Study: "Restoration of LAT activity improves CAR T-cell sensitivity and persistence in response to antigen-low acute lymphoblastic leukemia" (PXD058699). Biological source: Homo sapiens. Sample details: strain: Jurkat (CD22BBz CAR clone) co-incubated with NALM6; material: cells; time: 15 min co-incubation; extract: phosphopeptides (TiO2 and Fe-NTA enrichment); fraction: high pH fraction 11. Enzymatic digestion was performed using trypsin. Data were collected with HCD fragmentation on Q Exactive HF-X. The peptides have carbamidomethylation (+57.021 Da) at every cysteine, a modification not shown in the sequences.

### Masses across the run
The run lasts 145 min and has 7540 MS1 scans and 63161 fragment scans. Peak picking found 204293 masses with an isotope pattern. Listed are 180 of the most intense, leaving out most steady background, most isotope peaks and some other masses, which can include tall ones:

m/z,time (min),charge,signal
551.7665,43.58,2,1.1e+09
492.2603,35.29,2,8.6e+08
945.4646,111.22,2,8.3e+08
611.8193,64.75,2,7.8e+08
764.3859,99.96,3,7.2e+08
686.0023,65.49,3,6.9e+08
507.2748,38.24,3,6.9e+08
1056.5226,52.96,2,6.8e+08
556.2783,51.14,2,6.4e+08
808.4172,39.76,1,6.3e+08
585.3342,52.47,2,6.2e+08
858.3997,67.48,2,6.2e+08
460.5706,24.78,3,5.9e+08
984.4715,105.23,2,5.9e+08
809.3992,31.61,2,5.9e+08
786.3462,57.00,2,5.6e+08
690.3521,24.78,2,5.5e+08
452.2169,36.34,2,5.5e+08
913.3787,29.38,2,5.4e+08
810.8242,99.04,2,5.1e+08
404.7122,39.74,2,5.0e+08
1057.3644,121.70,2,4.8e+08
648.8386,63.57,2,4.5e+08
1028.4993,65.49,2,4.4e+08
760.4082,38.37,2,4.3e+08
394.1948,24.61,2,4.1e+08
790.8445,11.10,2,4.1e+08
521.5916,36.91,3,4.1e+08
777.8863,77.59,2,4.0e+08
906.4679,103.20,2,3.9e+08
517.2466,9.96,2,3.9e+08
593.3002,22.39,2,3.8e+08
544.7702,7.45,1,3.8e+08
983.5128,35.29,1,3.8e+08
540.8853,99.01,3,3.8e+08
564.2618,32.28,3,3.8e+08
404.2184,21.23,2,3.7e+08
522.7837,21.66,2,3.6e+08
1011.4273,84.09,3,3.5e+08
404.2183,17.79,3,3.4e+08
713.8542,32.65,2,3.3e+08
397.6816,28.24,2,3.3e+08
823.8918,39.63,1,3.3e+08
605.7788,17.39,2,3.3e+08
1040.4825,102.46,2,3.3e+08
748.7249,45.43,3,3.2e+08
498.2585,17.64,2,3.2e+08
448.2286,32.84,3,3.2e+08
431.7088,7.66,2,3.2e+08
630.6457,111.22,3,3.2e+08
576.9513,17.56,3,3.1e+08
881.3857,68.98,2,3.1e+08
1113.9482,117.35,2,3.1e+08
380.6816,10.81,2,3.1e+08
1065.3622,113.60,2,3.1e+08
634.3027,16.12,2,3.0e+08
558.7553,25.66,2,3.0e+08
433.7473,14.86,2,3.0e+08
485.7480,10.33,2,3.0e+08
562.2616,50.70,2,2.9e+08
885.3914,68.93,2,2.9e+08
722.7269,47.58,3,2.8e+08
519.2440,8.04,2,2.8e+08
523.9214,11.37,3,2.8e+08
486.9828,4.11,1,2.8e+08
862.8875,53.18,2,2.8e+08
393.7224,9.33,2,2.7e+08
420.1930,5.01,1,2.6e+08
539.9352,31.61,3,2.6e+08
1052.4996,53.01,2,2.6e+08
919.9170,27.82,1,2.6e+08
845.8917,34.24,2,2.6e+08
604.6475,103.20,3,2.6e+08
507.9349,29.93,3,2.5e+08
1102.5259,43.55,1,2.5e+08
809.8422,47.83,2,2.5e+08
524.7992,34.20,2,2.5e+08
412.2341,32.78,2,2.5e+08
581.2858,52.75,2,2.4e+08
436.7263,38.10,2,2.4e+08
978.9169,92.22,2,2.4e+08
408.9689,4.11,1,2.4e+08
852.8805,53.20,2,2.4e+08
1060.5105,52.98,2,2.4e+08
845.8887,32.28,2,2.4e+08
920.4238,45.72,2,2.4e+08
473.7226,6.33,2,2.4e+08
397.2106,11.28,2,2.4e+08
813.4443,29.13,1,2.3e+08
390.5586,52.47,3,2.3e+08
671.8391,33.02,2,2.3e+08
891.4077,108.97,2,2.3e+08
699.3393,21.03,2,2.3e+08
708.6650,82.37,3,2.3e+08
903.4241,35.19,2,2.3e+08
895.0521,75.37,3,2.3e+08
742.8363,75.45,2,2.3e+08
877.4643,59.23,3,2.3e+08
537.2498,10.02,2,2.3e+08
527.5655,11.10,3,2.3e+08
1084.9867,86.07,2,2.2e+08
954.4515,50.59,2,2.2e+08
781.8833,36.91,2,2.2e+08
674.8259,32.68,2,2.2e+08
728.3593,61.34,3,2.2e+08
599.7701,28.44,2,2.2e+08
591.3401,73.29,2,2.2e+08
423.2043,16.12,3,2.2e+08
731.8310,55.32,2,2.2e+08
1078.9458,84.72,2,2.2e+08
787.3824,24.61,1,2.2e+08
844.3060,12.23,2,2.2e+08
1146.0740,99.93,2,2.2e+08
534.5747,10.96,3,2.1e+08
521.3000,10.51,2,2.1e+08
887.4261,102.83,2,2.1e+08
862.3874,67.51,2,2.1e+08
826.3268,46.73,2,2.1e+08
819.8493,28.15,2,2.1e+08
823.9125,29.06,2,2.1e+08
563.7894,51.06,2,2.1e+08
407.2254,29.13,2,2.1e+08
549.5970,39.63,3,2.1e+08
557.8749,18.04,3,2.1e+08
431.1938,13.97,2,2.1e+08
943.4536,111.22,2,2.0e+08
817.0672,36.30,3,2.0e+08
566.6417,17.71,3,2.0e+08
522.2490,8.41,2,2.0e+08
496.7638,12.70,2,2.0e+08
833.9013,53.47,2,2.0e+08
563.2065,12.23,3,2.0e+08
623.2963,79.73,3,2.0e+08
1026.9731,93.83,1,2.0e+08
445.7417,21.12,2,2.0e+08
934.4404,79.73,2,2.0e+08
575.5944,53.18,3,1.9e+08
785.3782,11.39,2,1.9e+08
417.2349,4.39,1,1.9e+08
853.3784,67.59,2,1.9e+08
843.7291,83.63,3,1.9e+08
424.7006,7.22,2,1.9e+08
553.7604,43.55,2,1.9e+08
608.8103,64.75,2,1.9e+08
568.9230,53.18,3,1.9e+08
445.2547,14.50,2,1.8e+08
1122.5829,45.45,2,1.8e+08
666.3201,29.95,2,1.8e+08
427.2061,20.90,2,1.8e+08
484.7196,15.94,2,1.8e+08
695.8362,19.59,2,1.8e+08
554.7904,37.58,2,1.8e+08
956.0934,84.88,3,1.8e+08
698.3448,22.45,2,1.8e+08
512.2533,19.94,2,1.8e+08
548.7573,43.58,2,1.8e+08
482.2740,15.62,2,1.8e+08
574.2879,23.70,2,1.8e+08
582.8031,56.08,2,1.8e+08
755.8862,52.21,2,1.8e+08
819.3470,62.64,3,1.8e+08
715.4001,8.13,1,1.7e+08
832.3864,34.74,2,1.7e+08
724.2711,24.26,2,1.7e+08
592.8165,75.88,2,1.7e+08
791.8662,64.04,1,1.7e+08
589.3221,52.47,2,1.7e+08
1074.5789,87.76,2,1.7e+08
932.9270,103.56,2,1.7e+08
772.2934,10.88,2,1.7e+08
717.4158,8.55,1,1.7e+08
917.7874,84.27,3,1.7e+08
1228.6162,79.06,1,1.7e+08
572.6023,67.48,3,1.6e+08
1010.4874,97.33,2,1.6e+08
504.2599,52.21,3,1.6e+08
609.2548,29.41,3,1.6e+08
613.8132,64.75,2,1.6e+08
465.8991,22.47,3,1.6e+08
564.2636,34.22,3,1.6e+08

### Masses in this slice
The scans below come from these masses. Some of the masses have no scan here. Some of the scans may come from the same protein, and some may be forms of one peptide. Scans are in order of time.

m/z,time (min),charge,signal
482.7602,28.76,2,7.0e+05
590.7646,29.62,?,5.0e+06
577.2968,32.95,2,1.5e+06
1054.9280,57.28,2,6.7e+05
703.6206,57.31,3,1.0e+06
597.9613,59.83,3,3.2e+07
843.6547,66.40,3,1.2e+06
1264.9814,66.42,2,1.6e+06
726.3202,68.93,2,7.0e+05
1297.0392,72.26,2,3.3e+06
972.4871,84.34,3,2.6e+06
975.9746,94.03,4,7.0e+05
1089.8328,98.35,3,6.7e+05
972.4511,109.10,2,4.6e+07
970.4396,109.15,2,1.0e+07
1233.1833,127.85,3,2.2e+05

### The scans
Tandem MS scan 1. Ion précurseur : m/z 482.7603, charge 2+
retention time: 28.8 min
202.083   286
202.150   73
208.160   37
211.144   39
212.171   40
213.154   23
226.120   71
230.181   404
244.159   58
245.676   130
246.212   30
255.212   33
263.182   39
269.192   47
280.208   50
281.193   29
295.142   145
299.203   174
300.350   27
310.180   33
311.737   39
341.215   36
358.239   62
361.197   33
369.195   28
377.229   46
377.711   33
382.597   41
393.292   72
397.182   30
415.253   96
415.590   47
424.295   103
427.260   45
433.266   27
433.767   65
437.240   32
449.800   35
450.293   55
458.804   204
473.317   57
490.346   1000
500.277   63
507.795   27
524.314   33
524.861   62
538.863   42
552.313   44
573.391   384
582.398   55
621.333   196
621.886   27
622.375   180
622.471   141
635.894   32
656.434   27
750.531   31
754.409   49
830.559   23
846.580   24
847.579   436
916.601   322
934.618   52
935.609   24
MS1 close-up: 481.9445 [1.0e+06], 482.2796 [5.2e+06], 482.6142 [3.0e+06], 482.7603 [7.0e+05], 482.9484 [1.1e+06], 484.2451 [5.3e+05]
Proposed sequence: LK[+4.0251]S[+79.9663]IEER[+6.0201]
Assignment confidence: 50%
Other candidates: something else [50%]
From: Transcription intermediary factor 1-alpha (TRIM24, O15164) (or a close relative), if the peptide is right
Labelled peaks:
| m/z | ion |
|---|---|
| 246.212 | b2 |
| 310.180 | y2 |
| 377.229 | y6-H3PO4++ |
| 433.767 | p-H3PO4++ |
| 552.313 | y4 |
| 621.333 | y5-H3PO4 |

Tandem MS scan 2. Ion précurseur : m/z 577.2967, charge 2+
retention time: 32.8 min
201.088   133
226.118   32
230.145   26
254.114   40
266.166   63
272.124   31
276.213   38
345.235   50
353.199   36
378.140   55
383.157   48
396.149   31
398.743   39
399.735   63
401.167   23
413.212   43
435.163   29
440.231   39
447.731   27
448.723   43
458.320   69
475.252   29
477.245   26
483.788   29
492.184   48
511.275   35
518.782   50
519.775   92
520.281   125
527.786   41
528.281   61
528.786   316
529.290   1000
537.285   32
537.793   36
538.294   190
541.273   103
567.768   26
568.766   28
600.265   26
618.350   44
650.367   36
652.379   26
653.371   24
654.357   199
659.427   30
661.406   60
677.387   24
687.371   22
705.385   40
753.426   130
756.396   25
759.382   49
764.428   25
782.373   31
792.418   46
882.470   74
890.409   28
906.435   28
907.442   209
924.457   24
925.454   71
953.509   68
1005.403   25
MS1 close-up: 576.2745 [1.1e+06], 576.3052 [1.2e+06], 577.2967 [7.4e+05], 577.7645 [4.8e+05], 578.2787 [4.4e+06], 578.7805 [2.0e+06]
Proposed sequence: AEAETLYQTK
Assignment confidence: 55%
Other candidates: something else [45%]
From: Keratin, type II cytoskeletal 72 (KRT72, Q14CN4) (or a close relative), a common contaminant, if the peptide is right
Labelled peaks:
| m/z | ion |
|---|---|
| 201.088 | b2 |
| 254.114 | b3-H2O |
| 272.124 | b3 |
| 383.157 | b4-H2O |
| 401.167 | b4 |
| 652.379 | y5 |
| 753.426 | y6 |
| 882.470 | y7 |
| 906.435 | b8 |
| 953.509 | y8 |

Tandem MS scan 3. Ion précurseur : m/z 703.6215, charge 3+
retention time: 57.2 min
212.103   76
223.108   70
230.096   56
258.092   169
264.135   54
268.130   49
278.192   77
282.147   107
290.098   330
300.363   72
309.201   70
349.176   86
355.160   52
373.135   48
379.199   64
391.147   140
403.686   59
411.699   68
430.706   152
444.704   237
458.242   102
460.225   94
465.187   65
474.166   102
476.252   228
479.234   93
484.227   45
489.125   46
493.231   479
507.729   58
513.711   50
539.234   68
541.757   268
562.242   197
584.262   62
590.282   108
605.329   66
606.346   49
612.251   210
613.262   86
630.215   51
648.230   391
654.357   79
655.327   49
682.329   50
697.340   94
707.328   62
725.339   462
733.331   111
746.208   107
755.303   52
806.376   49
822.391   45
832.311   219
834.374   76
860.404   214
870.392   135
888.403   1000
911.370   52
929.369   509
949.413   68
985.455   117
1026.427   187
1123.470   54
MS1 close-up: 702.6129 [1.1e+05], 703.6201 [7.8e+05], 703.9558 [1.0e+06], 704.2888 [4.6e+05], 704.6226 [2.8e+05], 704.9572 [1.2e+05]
Proposed sequence: SYSHHLYPPPPSPCTDSS[+79.9663]
Assignment confidence: 75%
Other candidates: SYSHHLYPPPPSPCTDS[+79.9663]S [20%]
The doubt is over which residue is modified.
From: Low-density lipoprotein receptor-related protein 6 (LRP6, O75581)
Labelled peaks (first sequence):
| m/z | ion |
|---|---|
| 223.108 | a2 |
| 230.096 | internal-PC-CO |
| 258.092 | internal-PC |
| 264.135 | internal-PPS-H2O |
| 282.147 | internal-PPS |
| 290.098 | y3-H3PO4 |
| 379.199 | internal-PPPS |
| 391.147 | y4-H3PO4 |
| 444.704 | b7++ |
| 474.166 | internal-PCTD |
| 476.252 | internal-PPPPS |
| 484.227 | b8-H2O++ |
| 489.125 | y4 |
| 493.231 | b8++ |
| 541.757 | b9++ |
| 584.262 | a5 |
| 590.282 | b10++ |
| 612.251 | b5 |
| 648.230 | y6-H3PO4 |
| 682.329 | b12++ |
| 697.340 | a6 |
| 707.328 | b6-H2O |
| 725.339 | b6 |
| 746.208 | y6 |
| 832.311 | y8-H3PO4 |
| 860.404 | a7 |
| 870.392 | b7-H2O |
| 888.403 | b7 |
| 929.369 | y9-H3PO4 |
| 985.455 | b8 |
| 1026.427 | y10-H3PO4 |
| 1123.470 | y11-H3PO4 |

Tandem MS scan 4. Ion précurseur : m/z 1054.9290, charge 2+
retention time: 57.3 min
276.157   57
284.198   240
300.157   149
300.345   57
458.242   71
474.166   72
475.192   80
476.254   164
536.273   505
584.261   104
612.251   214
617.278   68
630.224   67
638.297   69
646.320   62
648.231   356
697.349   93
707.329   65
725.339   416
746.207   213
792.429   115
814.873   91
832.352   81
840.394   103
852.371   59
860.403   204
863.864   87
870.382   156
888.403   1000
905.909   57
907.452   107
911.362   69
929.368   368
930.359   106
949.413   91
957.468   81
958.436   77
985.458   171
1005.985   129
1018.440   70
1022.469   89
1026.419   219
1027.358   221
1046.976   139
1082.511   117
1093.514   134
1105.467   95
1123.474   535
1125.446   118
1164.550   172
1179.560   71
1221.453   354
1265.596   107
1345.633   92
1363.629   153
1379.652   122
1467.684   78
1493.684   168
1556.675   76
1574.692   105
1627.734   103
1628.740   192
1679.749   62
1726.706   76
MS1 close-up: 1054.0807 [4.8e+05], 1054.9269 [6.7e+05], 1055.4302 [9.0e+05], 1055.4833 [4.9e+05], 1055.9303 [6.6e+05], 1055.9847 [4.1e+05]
Proposed sequence: SYSHHLYPPPPSPCT[+79.9663]DSS
Assignment confidence: 60%
Other candidates: SYSHHLYPPPPSPCTDS[+79.9663]S [40%]
The doubt is over which residue is modified.
From: Low-density lipoprotein receptor-related protein 6 (LRP6, O75581)
Labelled peaks (first sequence):
| m/z | ion |
|---|---|
| 475.192 | b4 |
| 476.254 | internal-PPPPS |
| 584.261 | a5 |
| 612.251 | b5 |
| 648.231 | y6-H3PO4 |
| 707.329 | b6-H2O |
| 725.339 | b6 |
| 746.207 | y6 |
| 860.403 | a7 |
| 870.382 | b7-H2O |
| 888.403 | b7 |
| 929.368 | y9-H3PO4 |
| 985.458 | b8 |
| 1026.419 | y10-H3PO4 |
| 1027.358 | y9 |
| 1082.511 | b9 |
| 1123.474 | y11-H3PO4 |
| 1179.560 | b10 |
| 1221.453 | y11 |
| 1345.633 | b12-H2O |
| 1363.629 | b12 |
Probable second peptide in the scan: LGEMWNNTAADDKQPYEK [z=2] - y2 276.157, b3 300.157, y4 536.273, b5 617.278, y6 792.429, y7 907.452, y9 1093.514, y10 1164.550, y12 1379.652, y13 1493.684, b14 1574.692

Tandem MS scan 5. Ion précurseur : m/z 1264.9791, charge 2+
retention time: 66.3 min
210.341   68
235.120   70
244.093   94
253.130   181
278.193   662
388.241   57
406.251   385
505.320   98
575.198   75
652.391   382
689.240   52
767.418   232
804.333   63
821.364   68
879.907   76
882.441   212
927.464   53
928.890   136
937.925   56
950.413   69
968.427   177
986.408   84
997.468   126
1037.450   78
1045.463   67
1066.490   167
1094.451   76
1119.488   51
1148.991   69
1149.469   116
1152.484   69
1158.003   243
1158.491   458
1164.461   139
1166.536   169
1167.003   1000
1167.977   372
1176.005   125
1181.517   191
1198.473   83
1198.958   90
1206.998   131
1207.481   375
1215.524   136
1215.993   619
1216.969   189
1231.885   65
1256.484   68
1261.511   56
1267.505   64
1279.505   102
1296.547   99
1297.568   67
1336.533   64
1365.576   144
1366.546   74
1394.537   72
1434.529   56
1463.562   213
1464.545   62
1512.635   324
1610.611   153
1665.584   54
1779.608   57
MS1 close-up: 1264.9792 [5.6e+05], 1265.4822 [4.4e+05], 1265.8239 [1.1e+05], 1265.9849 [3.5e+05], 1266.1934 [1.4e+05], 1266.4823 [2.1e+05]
Proposed sequence: NESEDNK[+4.0251]FS[+79.9663]DDS[+79.9663]DDDFVQPR[+6.0201]
Assignment confidence: 99%
Other candidates: none
From: Transcription intermediary factor 1-alpha (TRIM24, O15164)
Labelled peaks:
| m/z | ion |
|---|---|
| 244.093 | b2 |
| 278.193 | y2 |
| 388.241 | y3-H2O |
| 406.251 | y3 |
| 505.320 | y4 |
| 575.198 | b5 |
| 652.391 | y5 |
| 689.240 | b6 |
| 767.418 | y6 |
| 804.333 | b7-NH3 |
| 821.364 | b7 |
| 882.441 | y7 |
| 928.890 | y15-H3PO4++ |
| 950.413 | b8-H2O |
| 968.427 | b8 |
| 986.408 | y16-H3PO4++ |
| 997.468 | y8 |
| 1037.450 | b9-H3PO4 |
| 1066.490 | y9-H3PO4 |
| 1094.451 | y18-H3PO4++ |
| 1152.484 | b10-H3PO4 |
| 1164.461 | y9 |
| 1181.517 | y10-H3PO4 |
| 1198.958 | y19-H2O++ |
| 1215.993 | p-H3PO4++ |
| 1267.505 | b11-H3PO4 |
| 1279.505 | y10 |
| 1296.547 | y11-H3PO4 |
| 1394.537 | y11 |
| 1463.562 | y12-H3PO4 |
| 1610.611 | y13-H3PO4 |
| 1779.608 | b15-H3PO4 |

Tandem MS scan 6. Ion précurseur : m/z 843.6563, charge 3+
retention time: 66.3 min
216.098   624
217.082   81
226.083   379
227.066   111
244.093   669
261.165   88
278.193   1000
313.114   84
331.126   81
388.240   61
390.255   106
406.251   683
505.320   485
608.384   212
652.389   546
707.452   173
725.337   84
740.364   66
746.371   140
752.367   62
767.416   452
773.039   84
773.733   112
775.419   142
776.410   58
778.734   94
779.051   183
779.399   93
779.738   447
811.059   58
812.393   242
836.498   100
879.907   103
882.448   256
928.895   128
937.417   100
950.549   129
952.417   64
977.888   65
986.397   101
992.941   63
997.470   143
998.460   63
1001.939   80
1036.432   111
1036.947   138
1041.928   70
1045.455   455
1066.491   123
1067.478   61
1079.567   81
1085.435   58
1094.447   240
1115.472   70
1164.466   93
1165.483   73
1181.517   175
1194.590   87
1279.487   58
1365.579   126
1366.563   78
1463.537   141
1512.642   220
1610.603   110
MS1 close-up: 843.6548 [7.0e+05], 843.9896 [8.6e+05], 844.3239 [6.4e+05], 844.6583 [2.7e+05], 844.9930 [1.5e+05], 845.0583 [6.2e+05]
The same neutral mass as scan 5, in a different charge state and at about the same time. Shared peaks include that scan's y3, y4, y5, y6, y7, y8, y9 and y10.
Proposed sequence: NESEDNK[+4.0251]FS[+79.9663]DDS[+79.9663]DDDFVQPR[+6.0201]
Assignment confidence: 99%
Other candidates: none
From: Transcription intermediary factor 1-alpha (TRIM24, O15164)
Labelled peaks:
| m/z | ion |
|---|---|
| 216.098 | a2 |
| 217.082 | internal-ES |
| 226.083 | b2-H2O |
| 227.066 | b2-NH3 |
| 244.093 | b2 |
| 261.165 | y2-NH3 |
| 278.193 | y2 |
| 313.114 | b3-H2O |
| 331.126 | b3 |
| 388.240 | y3-H2O |
| 406.251 | y3 |
| 505.320 | y4 |
| 652.389 | y5 |
| 767.416 | y6 |
| 882.448 | y7 |
| 928.895 | y15-H3PO4++ |
| 977.888 | y15++ |
| 997.470 | y8 |
| 1066.491 | y9-H3PO4 |
| 1094.447 | y18-H3PO4++ |
| 1164.466 | y9 |
| 1181.517 | y10-H3PO4 |
| 1279.487 | y10 |
| 1463.537 | y12-H3PO4 |
| 1610.603 | y13-H3PO4 |

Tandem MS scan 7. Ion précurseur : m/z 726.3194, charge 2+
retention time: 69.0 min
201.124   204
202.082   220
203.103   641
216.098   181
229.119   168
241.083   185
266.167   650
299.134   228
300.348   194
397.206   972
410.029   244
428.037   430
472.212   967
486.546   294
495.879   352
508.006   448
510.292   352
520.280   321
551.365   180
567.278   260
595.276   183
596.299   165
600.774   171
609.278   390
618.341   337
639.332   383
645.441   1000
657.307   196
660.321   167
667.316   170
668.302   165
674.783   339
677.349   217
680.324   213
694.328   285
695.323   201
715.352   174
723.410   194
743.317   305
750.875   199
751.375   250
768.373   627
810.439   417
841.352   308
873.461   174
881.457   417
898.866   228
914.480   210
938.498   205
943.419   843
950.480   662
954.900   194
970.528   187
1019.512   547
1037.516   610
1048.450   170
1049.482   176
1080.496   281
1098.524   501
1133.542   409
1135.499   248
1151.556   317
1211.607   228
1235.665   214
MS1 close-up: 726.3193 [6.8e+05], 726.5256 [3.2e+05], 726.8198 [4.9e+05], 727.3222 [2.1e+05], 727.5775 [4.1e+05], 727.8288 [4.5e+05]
Proposed sequence: TTNSS[+79.9663]LEEIMDK[+4.0251]
Assignment confidence: 98%
Other candidates: none
From: Intermembrane lipid transfer protein VPS13C (VPS13C, Q709C8)
Labelled peaks:
| m/z | ion |
|---|---|
| 203.103 | b2 |
| 266.167 | y2 |
| 299.134 | b3-H2O |
| 397.206 | y3 |
| 510.292 | y4 |
| 639.332 | y5 |
| 768.373 | y6 |
| 881.457 | y7 |
| 950.480 | y8-H3PO4 |
| 1037.516 | y9-H3PO4 |
| 1048.450 | y8 |
| 1135.499 | y9 |
| 1151.556 | y10-H3PO4 |

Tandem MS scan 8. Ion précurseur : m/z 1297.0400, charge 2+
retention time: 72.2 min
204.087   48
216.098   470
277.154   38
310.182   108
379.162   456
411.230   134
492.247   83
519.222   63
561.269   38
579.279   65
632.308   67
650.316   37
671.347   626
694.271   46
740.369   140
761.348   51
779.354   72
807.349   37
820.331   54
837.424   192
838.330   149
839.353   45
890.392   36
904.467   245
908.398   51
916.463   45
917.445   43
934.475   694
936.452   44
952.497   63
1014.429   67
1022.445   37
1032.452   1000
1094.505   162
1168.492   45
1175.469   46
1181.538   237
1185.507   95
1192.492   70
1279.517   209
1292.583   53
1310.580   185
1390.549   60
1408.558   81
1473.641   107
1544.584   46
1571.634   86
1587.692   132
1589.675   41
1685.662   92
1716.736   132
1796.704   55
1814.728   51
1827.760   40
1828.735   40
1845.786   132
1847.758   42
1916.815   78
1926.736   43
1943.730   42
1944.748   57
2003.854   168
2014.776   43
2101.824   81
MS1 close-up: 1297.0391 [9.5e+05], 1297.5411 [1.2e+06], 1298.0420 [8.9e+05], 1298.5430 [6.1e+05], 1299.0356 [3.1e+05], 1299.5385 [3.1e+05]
Proposed sequence: SQYLSAEENYESCPPS[+79.9663]PYTER[+6.0201]
Assignment confidence: 99%
Other candidates: none
From: Low-density lipoprotein receptor-related protein 6 (LRP6, O75581)
Labelled peaks:
| m/z | ion |
|---|---|
| 216.098 | b2 |
| 277.154 | internal-YL |
| 310.182 | y2 |
| 379.162 | b3 |
| 411.230 | y3 |
| 492.247 | b4 |
| 561.269 | b5-H2O |
| 579.279 | b5 |
| 632.308 | b6-H2O |
| 650.316 | b6 |
| 671.347 | y5 |
| 740.369 | y6-H3PO4 |
| 761.348 | b7-H2O |
| 779.354 | b7 |
| 820.331 | y6-H2O |
| 837.424 | y7-H3PO4 |
| 890.392 | b8-H2O |
| 908.398 | b8 |
| 934.475 | y8-H3PO4 |
| 1022.445 | b9 |
| 1032.452 | y8 |
| 1094.505 | y9-H3PO4 |
| 1168.492 | b10-NH3 |
| 1181.538 | y10-H3PO4 |
| 1185.507 | b10 |
| 1192.492 | y9 |
| 1279.517 | y10 |
| 1310.580 | y11-H3PO4 |
| 1390.549 | y11-H2O |
| 1408.558 | y11 |
| 1473.641 | y12-H3PO4 |
| 1544.584 | b13-NH3 |
| 1571.634 | y12 |
| 1587.692 | y13-H3PO4 |
| 1685.662 | y13 |
| 1716.736 | y14-H3PO4 |
| 1796.704 | y14-H2O |
| 1845.786 | y15-H3PO4 |
| 1916.815 | y16-H3PO4 |
| 1926.736 | y15-NH3 |
| 2003.854 | y17-H3PO4 |
| 2014.776 | y16 |
| 2101.824 | y17 |

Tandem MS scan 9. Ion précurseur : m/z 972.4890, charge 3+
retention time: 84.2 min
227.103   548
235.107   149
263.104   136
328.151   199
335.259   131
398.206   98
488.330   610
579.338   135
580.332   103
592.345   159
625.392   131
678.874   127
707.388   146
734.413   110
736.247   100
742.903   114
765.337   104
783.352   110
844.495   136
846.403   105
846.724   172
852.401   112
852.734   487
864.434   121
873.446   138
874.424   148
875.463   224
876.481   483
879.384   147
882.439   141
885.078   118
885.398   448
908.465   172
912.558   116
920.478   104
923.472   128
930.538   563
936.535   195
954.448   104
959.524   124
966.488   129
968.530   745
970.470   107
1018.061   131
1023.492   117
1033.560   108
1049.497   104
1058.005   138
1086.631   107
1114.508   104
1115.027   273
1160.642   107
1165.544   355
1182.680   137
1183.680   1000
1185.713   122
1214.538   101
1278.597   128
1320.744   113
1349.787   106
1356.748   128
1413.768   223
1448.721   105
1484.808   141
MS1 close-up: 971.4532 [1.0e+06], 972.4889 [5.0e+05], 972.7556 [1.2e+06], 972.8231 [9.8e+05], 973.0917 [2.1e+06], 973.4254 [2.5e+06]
Proposed sequence: TVQS[+79.9663]PNSSVPSPGLAGPVTM[+15.9949]TSVHPPIR[+6.0201]
Assignment confidence: 65%
Other candidates: T[+79.9663]VQSPNSSVPSPGLAGPVTM[+15.9949]TSVHPPIR[+6.0201] [15%]; TVQSPNS[+79.9663]SVPSPGLAGPVTM[+15.9949]TSVHPPIR[+6.0201] [5%]; something else [15%]
The doubt is over which residue is modified.
From: Transcription intermediary factor 1-alpha (TRIM24, O15164)
Labelled peaks (first sequence):
| m/z | ion |
|---|---|
| 398.206 | b4-H3PO4 |
| 488.330 | y4 |
| 625.392 | y5 |
| 678.874 | y12++ |
| 707.388 | y13++ |
| 742.903 | y14++ |
| 876.481 | y17++ |
| 882.439 | b9-H3PO4 |
| 936.535 | y19-CH4SO++ |
| 959.524 | y19-H2O++ |
| 966.488 | p-H2O+++ |
| 968.530 | y19++ |
| 1018.061 | y20++ |
| 1356.748 | y12 |
| 1413.768 | y13 |
| 1484.808 | y14 |

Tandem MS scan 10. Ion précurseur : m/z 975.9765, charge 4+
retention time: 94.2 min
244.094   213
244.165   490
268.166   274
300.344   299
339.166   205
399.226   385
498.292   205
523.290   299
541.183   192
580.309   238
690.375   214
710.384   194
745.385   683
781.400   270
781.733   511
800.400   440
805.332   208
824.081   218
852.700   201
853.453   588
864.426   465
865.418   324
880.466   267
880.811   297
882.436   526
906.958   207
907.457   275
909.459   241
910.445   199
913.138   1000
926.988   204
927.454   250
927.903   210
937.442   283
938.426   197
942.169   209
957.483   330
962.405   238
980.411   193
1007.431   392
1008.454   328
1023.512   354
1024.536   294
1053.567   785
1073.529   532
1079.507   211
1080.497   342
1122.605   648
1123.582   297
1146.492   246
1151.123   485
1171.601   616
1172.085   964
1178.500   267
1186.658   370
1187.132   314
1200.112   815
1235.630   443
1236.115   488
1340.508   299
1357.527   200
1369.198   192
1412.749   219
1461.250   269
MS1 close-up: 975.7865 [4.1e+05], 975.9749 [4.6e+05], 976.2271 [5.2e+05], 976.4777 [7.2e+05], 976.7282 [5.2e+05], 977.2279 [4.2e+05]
Proposed sequence: TVQS[+79.9663]PNSSVPSPGLAGPVTMTSVHPPIR[+6.0201]S[+79.9663]PSASSVGSR[+6.0201]
Assignment confidence: 60%
Other candidates: TVQSPNS[+79.9663]SVPSPGLAGPVTMTSVHPPIR[+6.0201]S[+79.9663]PSASSVGSR[+6.0201] [5%]; something else [35%]
The doubt is over which residue is modified.
From: Transcription intermediary factor 1-alpha (TRIM24, O15164), if the peptide is right
Labelled peaks (first sequence):
| m/z | ion |
|---|---|
| 268.166 | y2 |
| 339.166 | internal-PSPG |
| 523.290 | internal-PSPGLA |
| 580.309 | y6-H2O |
| 745.385 | y14++ |
| 781.400 | y22+++ |
| 781.733 | y22+++ iso1 |
| 800.400 | y23+++ |
| 824.081 | y24+++ |
| 853.453 | y9 |
| 882.436 | b9-H3PO4 |
| 906.958 | y17++ |
| 907.457 | y17++ iso1 |
| 913.138 | y27+++ |
| 957.483 | y18++ |
| 962.405 | b9-H2O |
| 980.411 | b9 |
| 1024.536 | y20-H3PO4++ |
| 1073.529 | y20++ |
| 1122.605 | y22-H3PO4++ |
| 1146.492 | b11-H2O |
| 1151.123 | y23-H3PO4++ |
| 1171.601 | y22++ |
| 1200.112 | y23++ |
| 1235.630 | y24++ |
| 1369.198 | y27++ |
| 1461.250 | y29++ |

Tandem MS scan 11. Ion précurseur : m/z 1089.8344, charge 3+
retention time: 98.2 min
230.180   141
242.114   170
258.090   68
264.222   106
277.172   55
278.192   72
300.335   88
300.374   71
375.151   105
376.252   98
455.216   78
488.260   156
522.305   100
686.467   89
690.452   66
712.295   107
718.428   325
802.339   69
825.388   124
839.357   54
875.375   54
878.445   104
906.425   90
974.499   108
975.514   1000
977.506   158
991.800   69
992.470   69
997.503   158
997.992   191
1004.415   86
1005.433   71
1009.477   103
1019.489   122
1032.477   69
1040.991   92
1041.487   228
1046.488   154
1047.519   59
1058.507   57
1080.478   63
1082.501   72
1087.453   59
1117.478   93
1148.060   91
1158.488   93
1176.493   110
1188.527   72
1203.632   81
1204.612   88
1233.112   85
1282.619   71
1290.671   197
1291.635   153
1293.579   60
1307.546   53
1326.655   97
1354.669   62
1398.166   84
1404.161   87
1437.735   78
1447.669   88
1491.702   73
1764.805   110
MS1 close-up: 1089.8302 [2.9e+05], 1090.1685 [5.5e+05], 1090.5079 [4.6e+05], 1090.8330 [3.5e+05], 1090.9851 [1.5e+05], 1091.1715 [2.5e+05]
Proposed sequence: STADSGGEGLETAPK[+4.0251]S[+79.9663]EEFSDLPCPVEEIK[+4.0251]
Assignment confidence: 95%
Other candidates: none
From: Biorientation of chromosomes in cell division protein 1-like 1 (BOD1L1, Q8NFC6)
Labelled peaks:
| m/z | ion |
|---|---|
| 230.180 | internal-PK[+4.0251] |
| 242.114 | b3-H2O |
| 258.090 | internal-PC |
| 264.222 | y2 |
| 375.151 | b4 |
| 455.216 | internal-PVEE |
| 488.260 | y8++ |
| 522.305 | y4 |
| 712.295 | internal-PCPVEE |
| 718.428 | y6 |
| 875.375 | b10 |
| 878.445 | y7 |
| 975.514 | y8 |
| 997.503 | y17-H3PO4++ |
| 1004.415 | b11 |
| 1046.488 | y17++ |
| 1087.453 | b12-H2O |
| 1148.060 | y20-H3PO4++ |
| 1158.488 | b13-H2O |
| 1176.493 | b13 |
| 1188.527 | y20-NH3++ |
| 1203.632 | y10 |
| 1204.612 | y21-H3PO4++ |
| 1233.112 | y22-H3PO4++ |
| 1290.671 | y11 |
| 1354.669 | y25-H3PO4++ |
| 1398.166 | y26-H3PO4++ |
| 1437.735 | y12 |
| 1764.805 | y15-H3PO4 |

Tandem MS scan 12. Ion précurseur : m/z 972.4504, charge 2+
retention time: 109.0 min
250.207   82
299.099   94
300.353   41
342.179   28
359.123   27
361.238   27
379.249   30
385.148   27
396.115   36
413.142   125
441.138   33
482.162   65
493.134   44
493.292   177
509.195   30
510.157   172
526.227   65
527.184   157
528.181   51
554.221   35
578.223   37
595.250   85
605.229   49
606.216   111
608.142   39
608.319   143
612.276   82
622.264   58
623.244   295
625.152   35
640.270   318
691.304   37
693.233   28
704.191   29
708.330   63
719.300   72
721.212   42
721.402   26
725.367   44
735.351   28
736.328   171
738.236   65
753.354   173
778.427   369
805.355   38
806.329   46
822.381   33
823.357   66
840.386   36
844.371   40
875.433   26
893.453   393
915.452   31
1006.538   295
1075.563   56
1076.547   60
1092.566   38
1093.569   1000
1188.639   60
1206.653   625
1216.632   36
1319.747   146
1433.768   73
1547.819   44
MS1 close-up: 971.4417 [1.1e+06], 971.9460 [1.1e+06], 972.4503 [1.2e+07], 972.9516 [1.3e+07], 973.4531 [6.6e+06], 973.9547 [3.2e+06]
Proposed sequence: NS[+79.9663]DNNLLSLDGLDNEVK[+4.0251]
Assignment confidence: 99%
Other candidates: none
From: Trafficking protein particle complex subunit 8 (TRAPPC8, Q9Y2L5)
Labelled peaks:
| m/z | ion |
|---|---|
| 250.207 | y2 |
| 299.099 | b3-H3PO4 |
| 342.179 | internal-NNL |
| 359.123 | internal-DNE |
| 361.238 | y3-H2O |
| 379.249 | y3 |
| 413.142 | b4-H3PO4 |
| 493.292 | y4 |
| 527.184 | b5-H3PO4 |
| 608.142 | b5-NH3 |
| 608.319 | y5 |
| 640.270 | b6-H3PO4 |
| 721.212 | b6-NH3 |
| 721.402 | y6 |
| 753.354 | b7-H3PO4 |
| 778.427 | y7 |
| 840.386 | b8-H3PO4 |
| 875.433 | y8-H2O |
| 893.453 | y8 |
| 1006.538 | y9 |
| 1075.563 | y10-H2O |
| 1076.547 | y10-NH3 |
| 1093.569 | y10 |
| 1188.639 | y11-H2O |
| 1206.653 | y11 |
| 1319.747 | y12 |
| 1433.768 | y13 |
| 1547.819 | y14 |

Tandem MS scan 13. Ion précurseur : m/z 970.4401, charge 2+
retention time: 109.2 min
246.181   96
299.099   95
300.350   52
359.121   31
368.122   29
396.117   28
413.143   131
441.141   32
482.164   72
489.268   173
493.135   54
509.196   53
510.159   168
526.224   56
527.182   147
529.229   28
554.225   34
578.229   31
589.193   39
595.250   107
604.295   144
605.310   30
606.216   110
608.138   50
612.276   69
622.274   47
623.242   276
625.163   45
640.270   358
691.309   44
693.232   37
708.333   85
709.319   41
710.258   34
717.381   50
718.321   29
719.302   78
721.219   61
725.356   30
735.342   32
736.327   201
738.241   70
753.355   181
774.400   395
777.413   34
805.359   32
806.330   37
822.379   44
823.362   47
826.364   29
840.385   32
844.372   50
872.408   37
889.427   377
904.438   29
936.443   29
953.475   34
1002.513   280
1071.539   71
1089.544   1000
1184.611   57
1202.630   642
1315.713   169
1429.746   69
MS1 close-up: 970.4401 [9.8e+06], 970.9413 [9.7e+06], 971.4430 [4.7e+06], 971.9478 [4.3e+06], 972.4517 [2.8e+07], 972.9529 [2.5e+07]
Against scan 12, this peptide measures about 4.02 Da lighter. Moved by the same mass: scan 12's y2 to 246.181, y4 to 489.268, y5 to 604.295, y6 to 717.381, y7 to 774.400.
Proposed sequence: NS[+79.9663]DNNLLSLDGLDNEVK
Assignment confidence: 99%
Other candidates: none
From: Trafficking protein particle complex subunit 8 (TRAPPC8, Q9Y2L5)
Labelled peaks:
| m/z | ion |
|---|---|
| 246.181 | y2 |
| 299.099 | b3-H3PO4 |
| 359.121 | internal-DNE |
| 413.143 | b4-H3PO4 |
| 489.268 | y4 |
| 527.182 | b5-H3PO4 |
| 604.295 | y5 |
| 608.138 | b5-NH3 |
| 625.163 | b5 |
| 640.270 | b6-H3PO4 |
| 717.381 | y6 |
| 721.219 | b6-NH3 |
| 738.241 | b6 |
| 753.355 | b7-H3PO4 |
| 774.400 | y7 |
| 840.385 | b8-H3PO4 |
| 872.408 | y8-NH3 |
| 889.427 | y8 |
| 953.475 | b9-H3PO4 |
| 1002.513 | y9 |
| 1071.539 | y10-H2O |
| 1089.544 | y10 |
| 1184.611 | y11-H2O |
| 1202.630 | y11 |
| 1315.713 | y12 |
| 1429.746 | y13 |

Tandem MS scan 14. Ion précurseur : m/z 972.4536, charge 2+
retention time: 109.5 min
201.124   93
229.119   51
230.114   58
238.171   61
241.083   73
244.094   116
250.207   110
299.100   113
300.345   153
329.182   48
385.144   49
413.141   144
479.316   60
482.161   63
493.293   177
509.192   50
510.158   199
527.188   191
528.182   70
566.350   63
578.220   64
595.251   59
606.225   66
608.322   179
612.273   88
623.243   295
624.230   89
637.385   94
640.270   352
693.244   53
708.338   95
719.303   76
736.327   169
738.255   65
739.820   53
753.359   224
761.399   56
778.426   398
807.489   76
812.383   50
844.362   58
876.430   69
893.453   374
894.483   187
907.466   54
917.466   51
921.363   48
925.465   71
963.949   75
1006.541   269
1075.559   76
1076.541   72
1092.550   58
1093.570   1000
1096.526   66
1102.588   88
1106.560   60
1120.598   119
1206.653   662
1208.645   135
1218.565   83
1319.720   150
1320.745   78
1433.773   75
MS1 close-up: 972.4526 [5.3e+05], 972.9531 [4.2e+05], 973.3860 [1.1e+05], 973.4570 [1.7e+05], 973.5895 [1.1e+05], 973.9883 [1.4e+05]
The same precursor as scan 12. Shared peaks include scan 12's y4, y5, y7, y8, y9, y10, y11 and y13.
Proposed sequence: NS[+79.9663]DNNLLSLDGLDNEVK[+4.0251]
Assignment confidence: 99%
Other candidates: none
From: Trafficking protein particle complex subunit 8 (TRAPPC8, Q9Y2L5)
Labelled peaks:
| m/z | ion |
|---|---|
| 201.124 | internal-LS |
| 229.119 | internal-LD |
| 244.094 | internal-NE |
| 250.207 | y2 |
| 299.100 | b3-H3PO4 |
| 413.141 | b4-H3PO4 |
| 493.293 | y4 |
| 527.188 | b5-H3PO4 |
| 608.322 | y5 |
| 640.270 | b6-H3PO4 |
| 738.255 | b6 |
| 753.359 | b7-H3PO4 |
| 761.399 | y7-NH3 |
| 778.426 | y7 |
| 876.430 | y8-NH3 |
| 893.453 | y8 |
| 963.949 | p-NH3++ |
| 1006.541 | y9 |
| 1075.559 | y10-H2O |
| 1076.541 | y10-NH3 |
| 1093.570 | y10 |
| 1206.653 | y11 |
| 1433.773 | y13 |

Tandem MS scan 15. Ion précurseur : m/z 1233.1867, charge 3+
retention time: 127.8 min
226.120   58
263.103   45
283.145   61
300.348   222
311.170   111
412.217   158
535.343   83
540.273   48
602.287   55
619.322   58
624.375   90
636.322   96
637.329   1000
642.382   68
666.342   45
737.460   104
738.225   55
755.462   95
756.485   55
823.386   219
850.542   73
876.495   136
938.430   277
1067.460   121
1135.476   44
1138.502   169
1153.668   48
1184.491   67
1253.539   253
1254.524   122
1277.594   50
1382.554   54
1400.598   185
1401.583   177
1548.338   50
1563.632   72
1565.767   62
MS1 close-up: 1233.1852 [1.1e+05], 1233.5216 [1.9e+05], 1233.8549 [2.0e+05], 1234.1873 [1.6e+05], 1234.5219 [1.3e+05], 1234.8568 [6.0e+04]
Proposed sequence: GLLGTSLLLDTVES[+79.9663]ES[+79.9663]DDEYFDAEDGEPQTCK[+4.0251]
Assignment confidence: 40%
Other candidates: GLLGTSLLLDT[+79.9663]VESES[+79.9663]DDEYFDAEDGEPQTCK[+4.0251] [20%]; GLLGTSLLLDT[+79.9663]VES[+79.9663]ESDDEYFDAEDGEPQTCK[+4.0251] [20%]; something else [20%]
The doubt is over which residue is modified.
From: Intermembrane lipid transfer protein VPS13C (VPS13C, Q709C8), if the peptide is right
Labelled peaks (first sequence):
| m/z | ion |
|---|---|
| 226.120 | internal-PQ |
| 263.103 | internal-FD |
| 311.170 | y2 |
| 412.217 | y3 |
| 540.273 | y4 |
| 619.322 | y5-H2O |
| 624.375 | b7-H2O |
| 637.329 | y5 |
| 642.382 | b7 |
| 737.460 | b8-H2O |
| 755.462 | b8 |
| 823.386 | y7 |
| 850.542 | b9-H2O |
| 938.430 | y8 |
| 1067.460 | y9 |
| 1138.502 | y10 |
| 1253.539 | y11 |
| 1400.598 | y12 |
| 1563.632 | y13 |

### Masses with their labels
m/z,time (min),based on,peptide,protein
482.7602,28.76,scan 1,LK[+4.0251]S[+79.9663]IEER[+6.0201] (only a guess),"TRIM24 (or a close relative), if the peptide is right"
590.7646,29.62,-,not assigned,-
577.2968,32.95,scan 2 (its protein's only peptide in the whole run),AEAETLYQTK (uncertain),"KRT72 (or a close relative), a contaminant, if the peptide is right (rests on one peptide)"
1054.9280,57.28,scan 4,SYSHHLYPPPPSPCT[+79.9663]DSS (site uncertain),LRP6
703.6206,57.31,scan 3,SYSHHLYPPPPSPCTDSS[+79.9663] (site uncertain),LRP6
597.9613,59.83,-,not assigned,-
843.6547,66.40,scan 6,NESEDNK[+4.0251]FS[+79.9663]DDS[+79.9663]DDDFVQPR[+6.0201],TRIM24
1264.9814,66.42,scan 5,NESEDNK[+4.0251]FS[+79.9663]DDS[+79.9663]DDDFVQPR[+6.0201],TRIM24
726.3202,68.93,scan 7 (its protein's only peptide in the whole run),TTNSS[+79.9663]LEEIMDK[+4.0251],VPS13C (rests on one peptide)
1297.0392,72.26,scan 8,SQYLSAEENYESCPPS[+79.9663]PYTER[+6.0201],LRP6
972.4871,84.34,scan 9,TVQS[+79.9663]PNSSVPSPGLAGPVTM[+15.9949]TSVHPPIR[+6.0201] (site uncertain),TRIM24
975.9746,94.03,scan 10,TVQS[+79.9663]PNSSVPSPGLAGPVTMTSVHPPIR[+6.0201]S[+79.9663]PSASSVGSR[+6.0201] (uncertain),"TRIM24, if the peptide is right"
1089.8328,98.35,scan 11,STADSGGEGLETAPK[+4.0251]S[+79.9663]EEFSDLPCPVEEIK[+4.0251],BOD1L1
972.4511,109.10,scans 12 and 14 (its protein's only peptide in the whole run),NS[+79.9663]DNNLLSLDGLDNEVK[+4.0251],TRAPPC8 (rests on one peptide)
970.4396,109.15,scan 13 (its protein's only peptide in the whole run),NS[+79.9663]DNNLLSLDGLDNEVK,TRAPPC8 (rests on one peptide)
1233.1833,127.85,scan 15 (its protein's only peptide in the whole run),GLLGTSLLLDTVES[+79.9663]ES[+79.9663]DDEYFDAEDGEPQTCK[+4.0251] (only a guess),"VPS13C, if the peptide is right (rests on one peptide)"

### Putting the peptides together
- Scans 3, 4 and 8: 2 peptides of Low-density lipoprotein receptor-related protein 6 (LRP6, O75581). These scans cover residues 1575-1613 of its 1613 residues.
- Scans 5, 6 and 9: 2 peptides of Transcription intermediary factor 1-alpha (TRIM24, O15164). These scans cover residues 657-684 and 1017-1036 of its 1050 residues. Scans 1 and 10 may belong here too.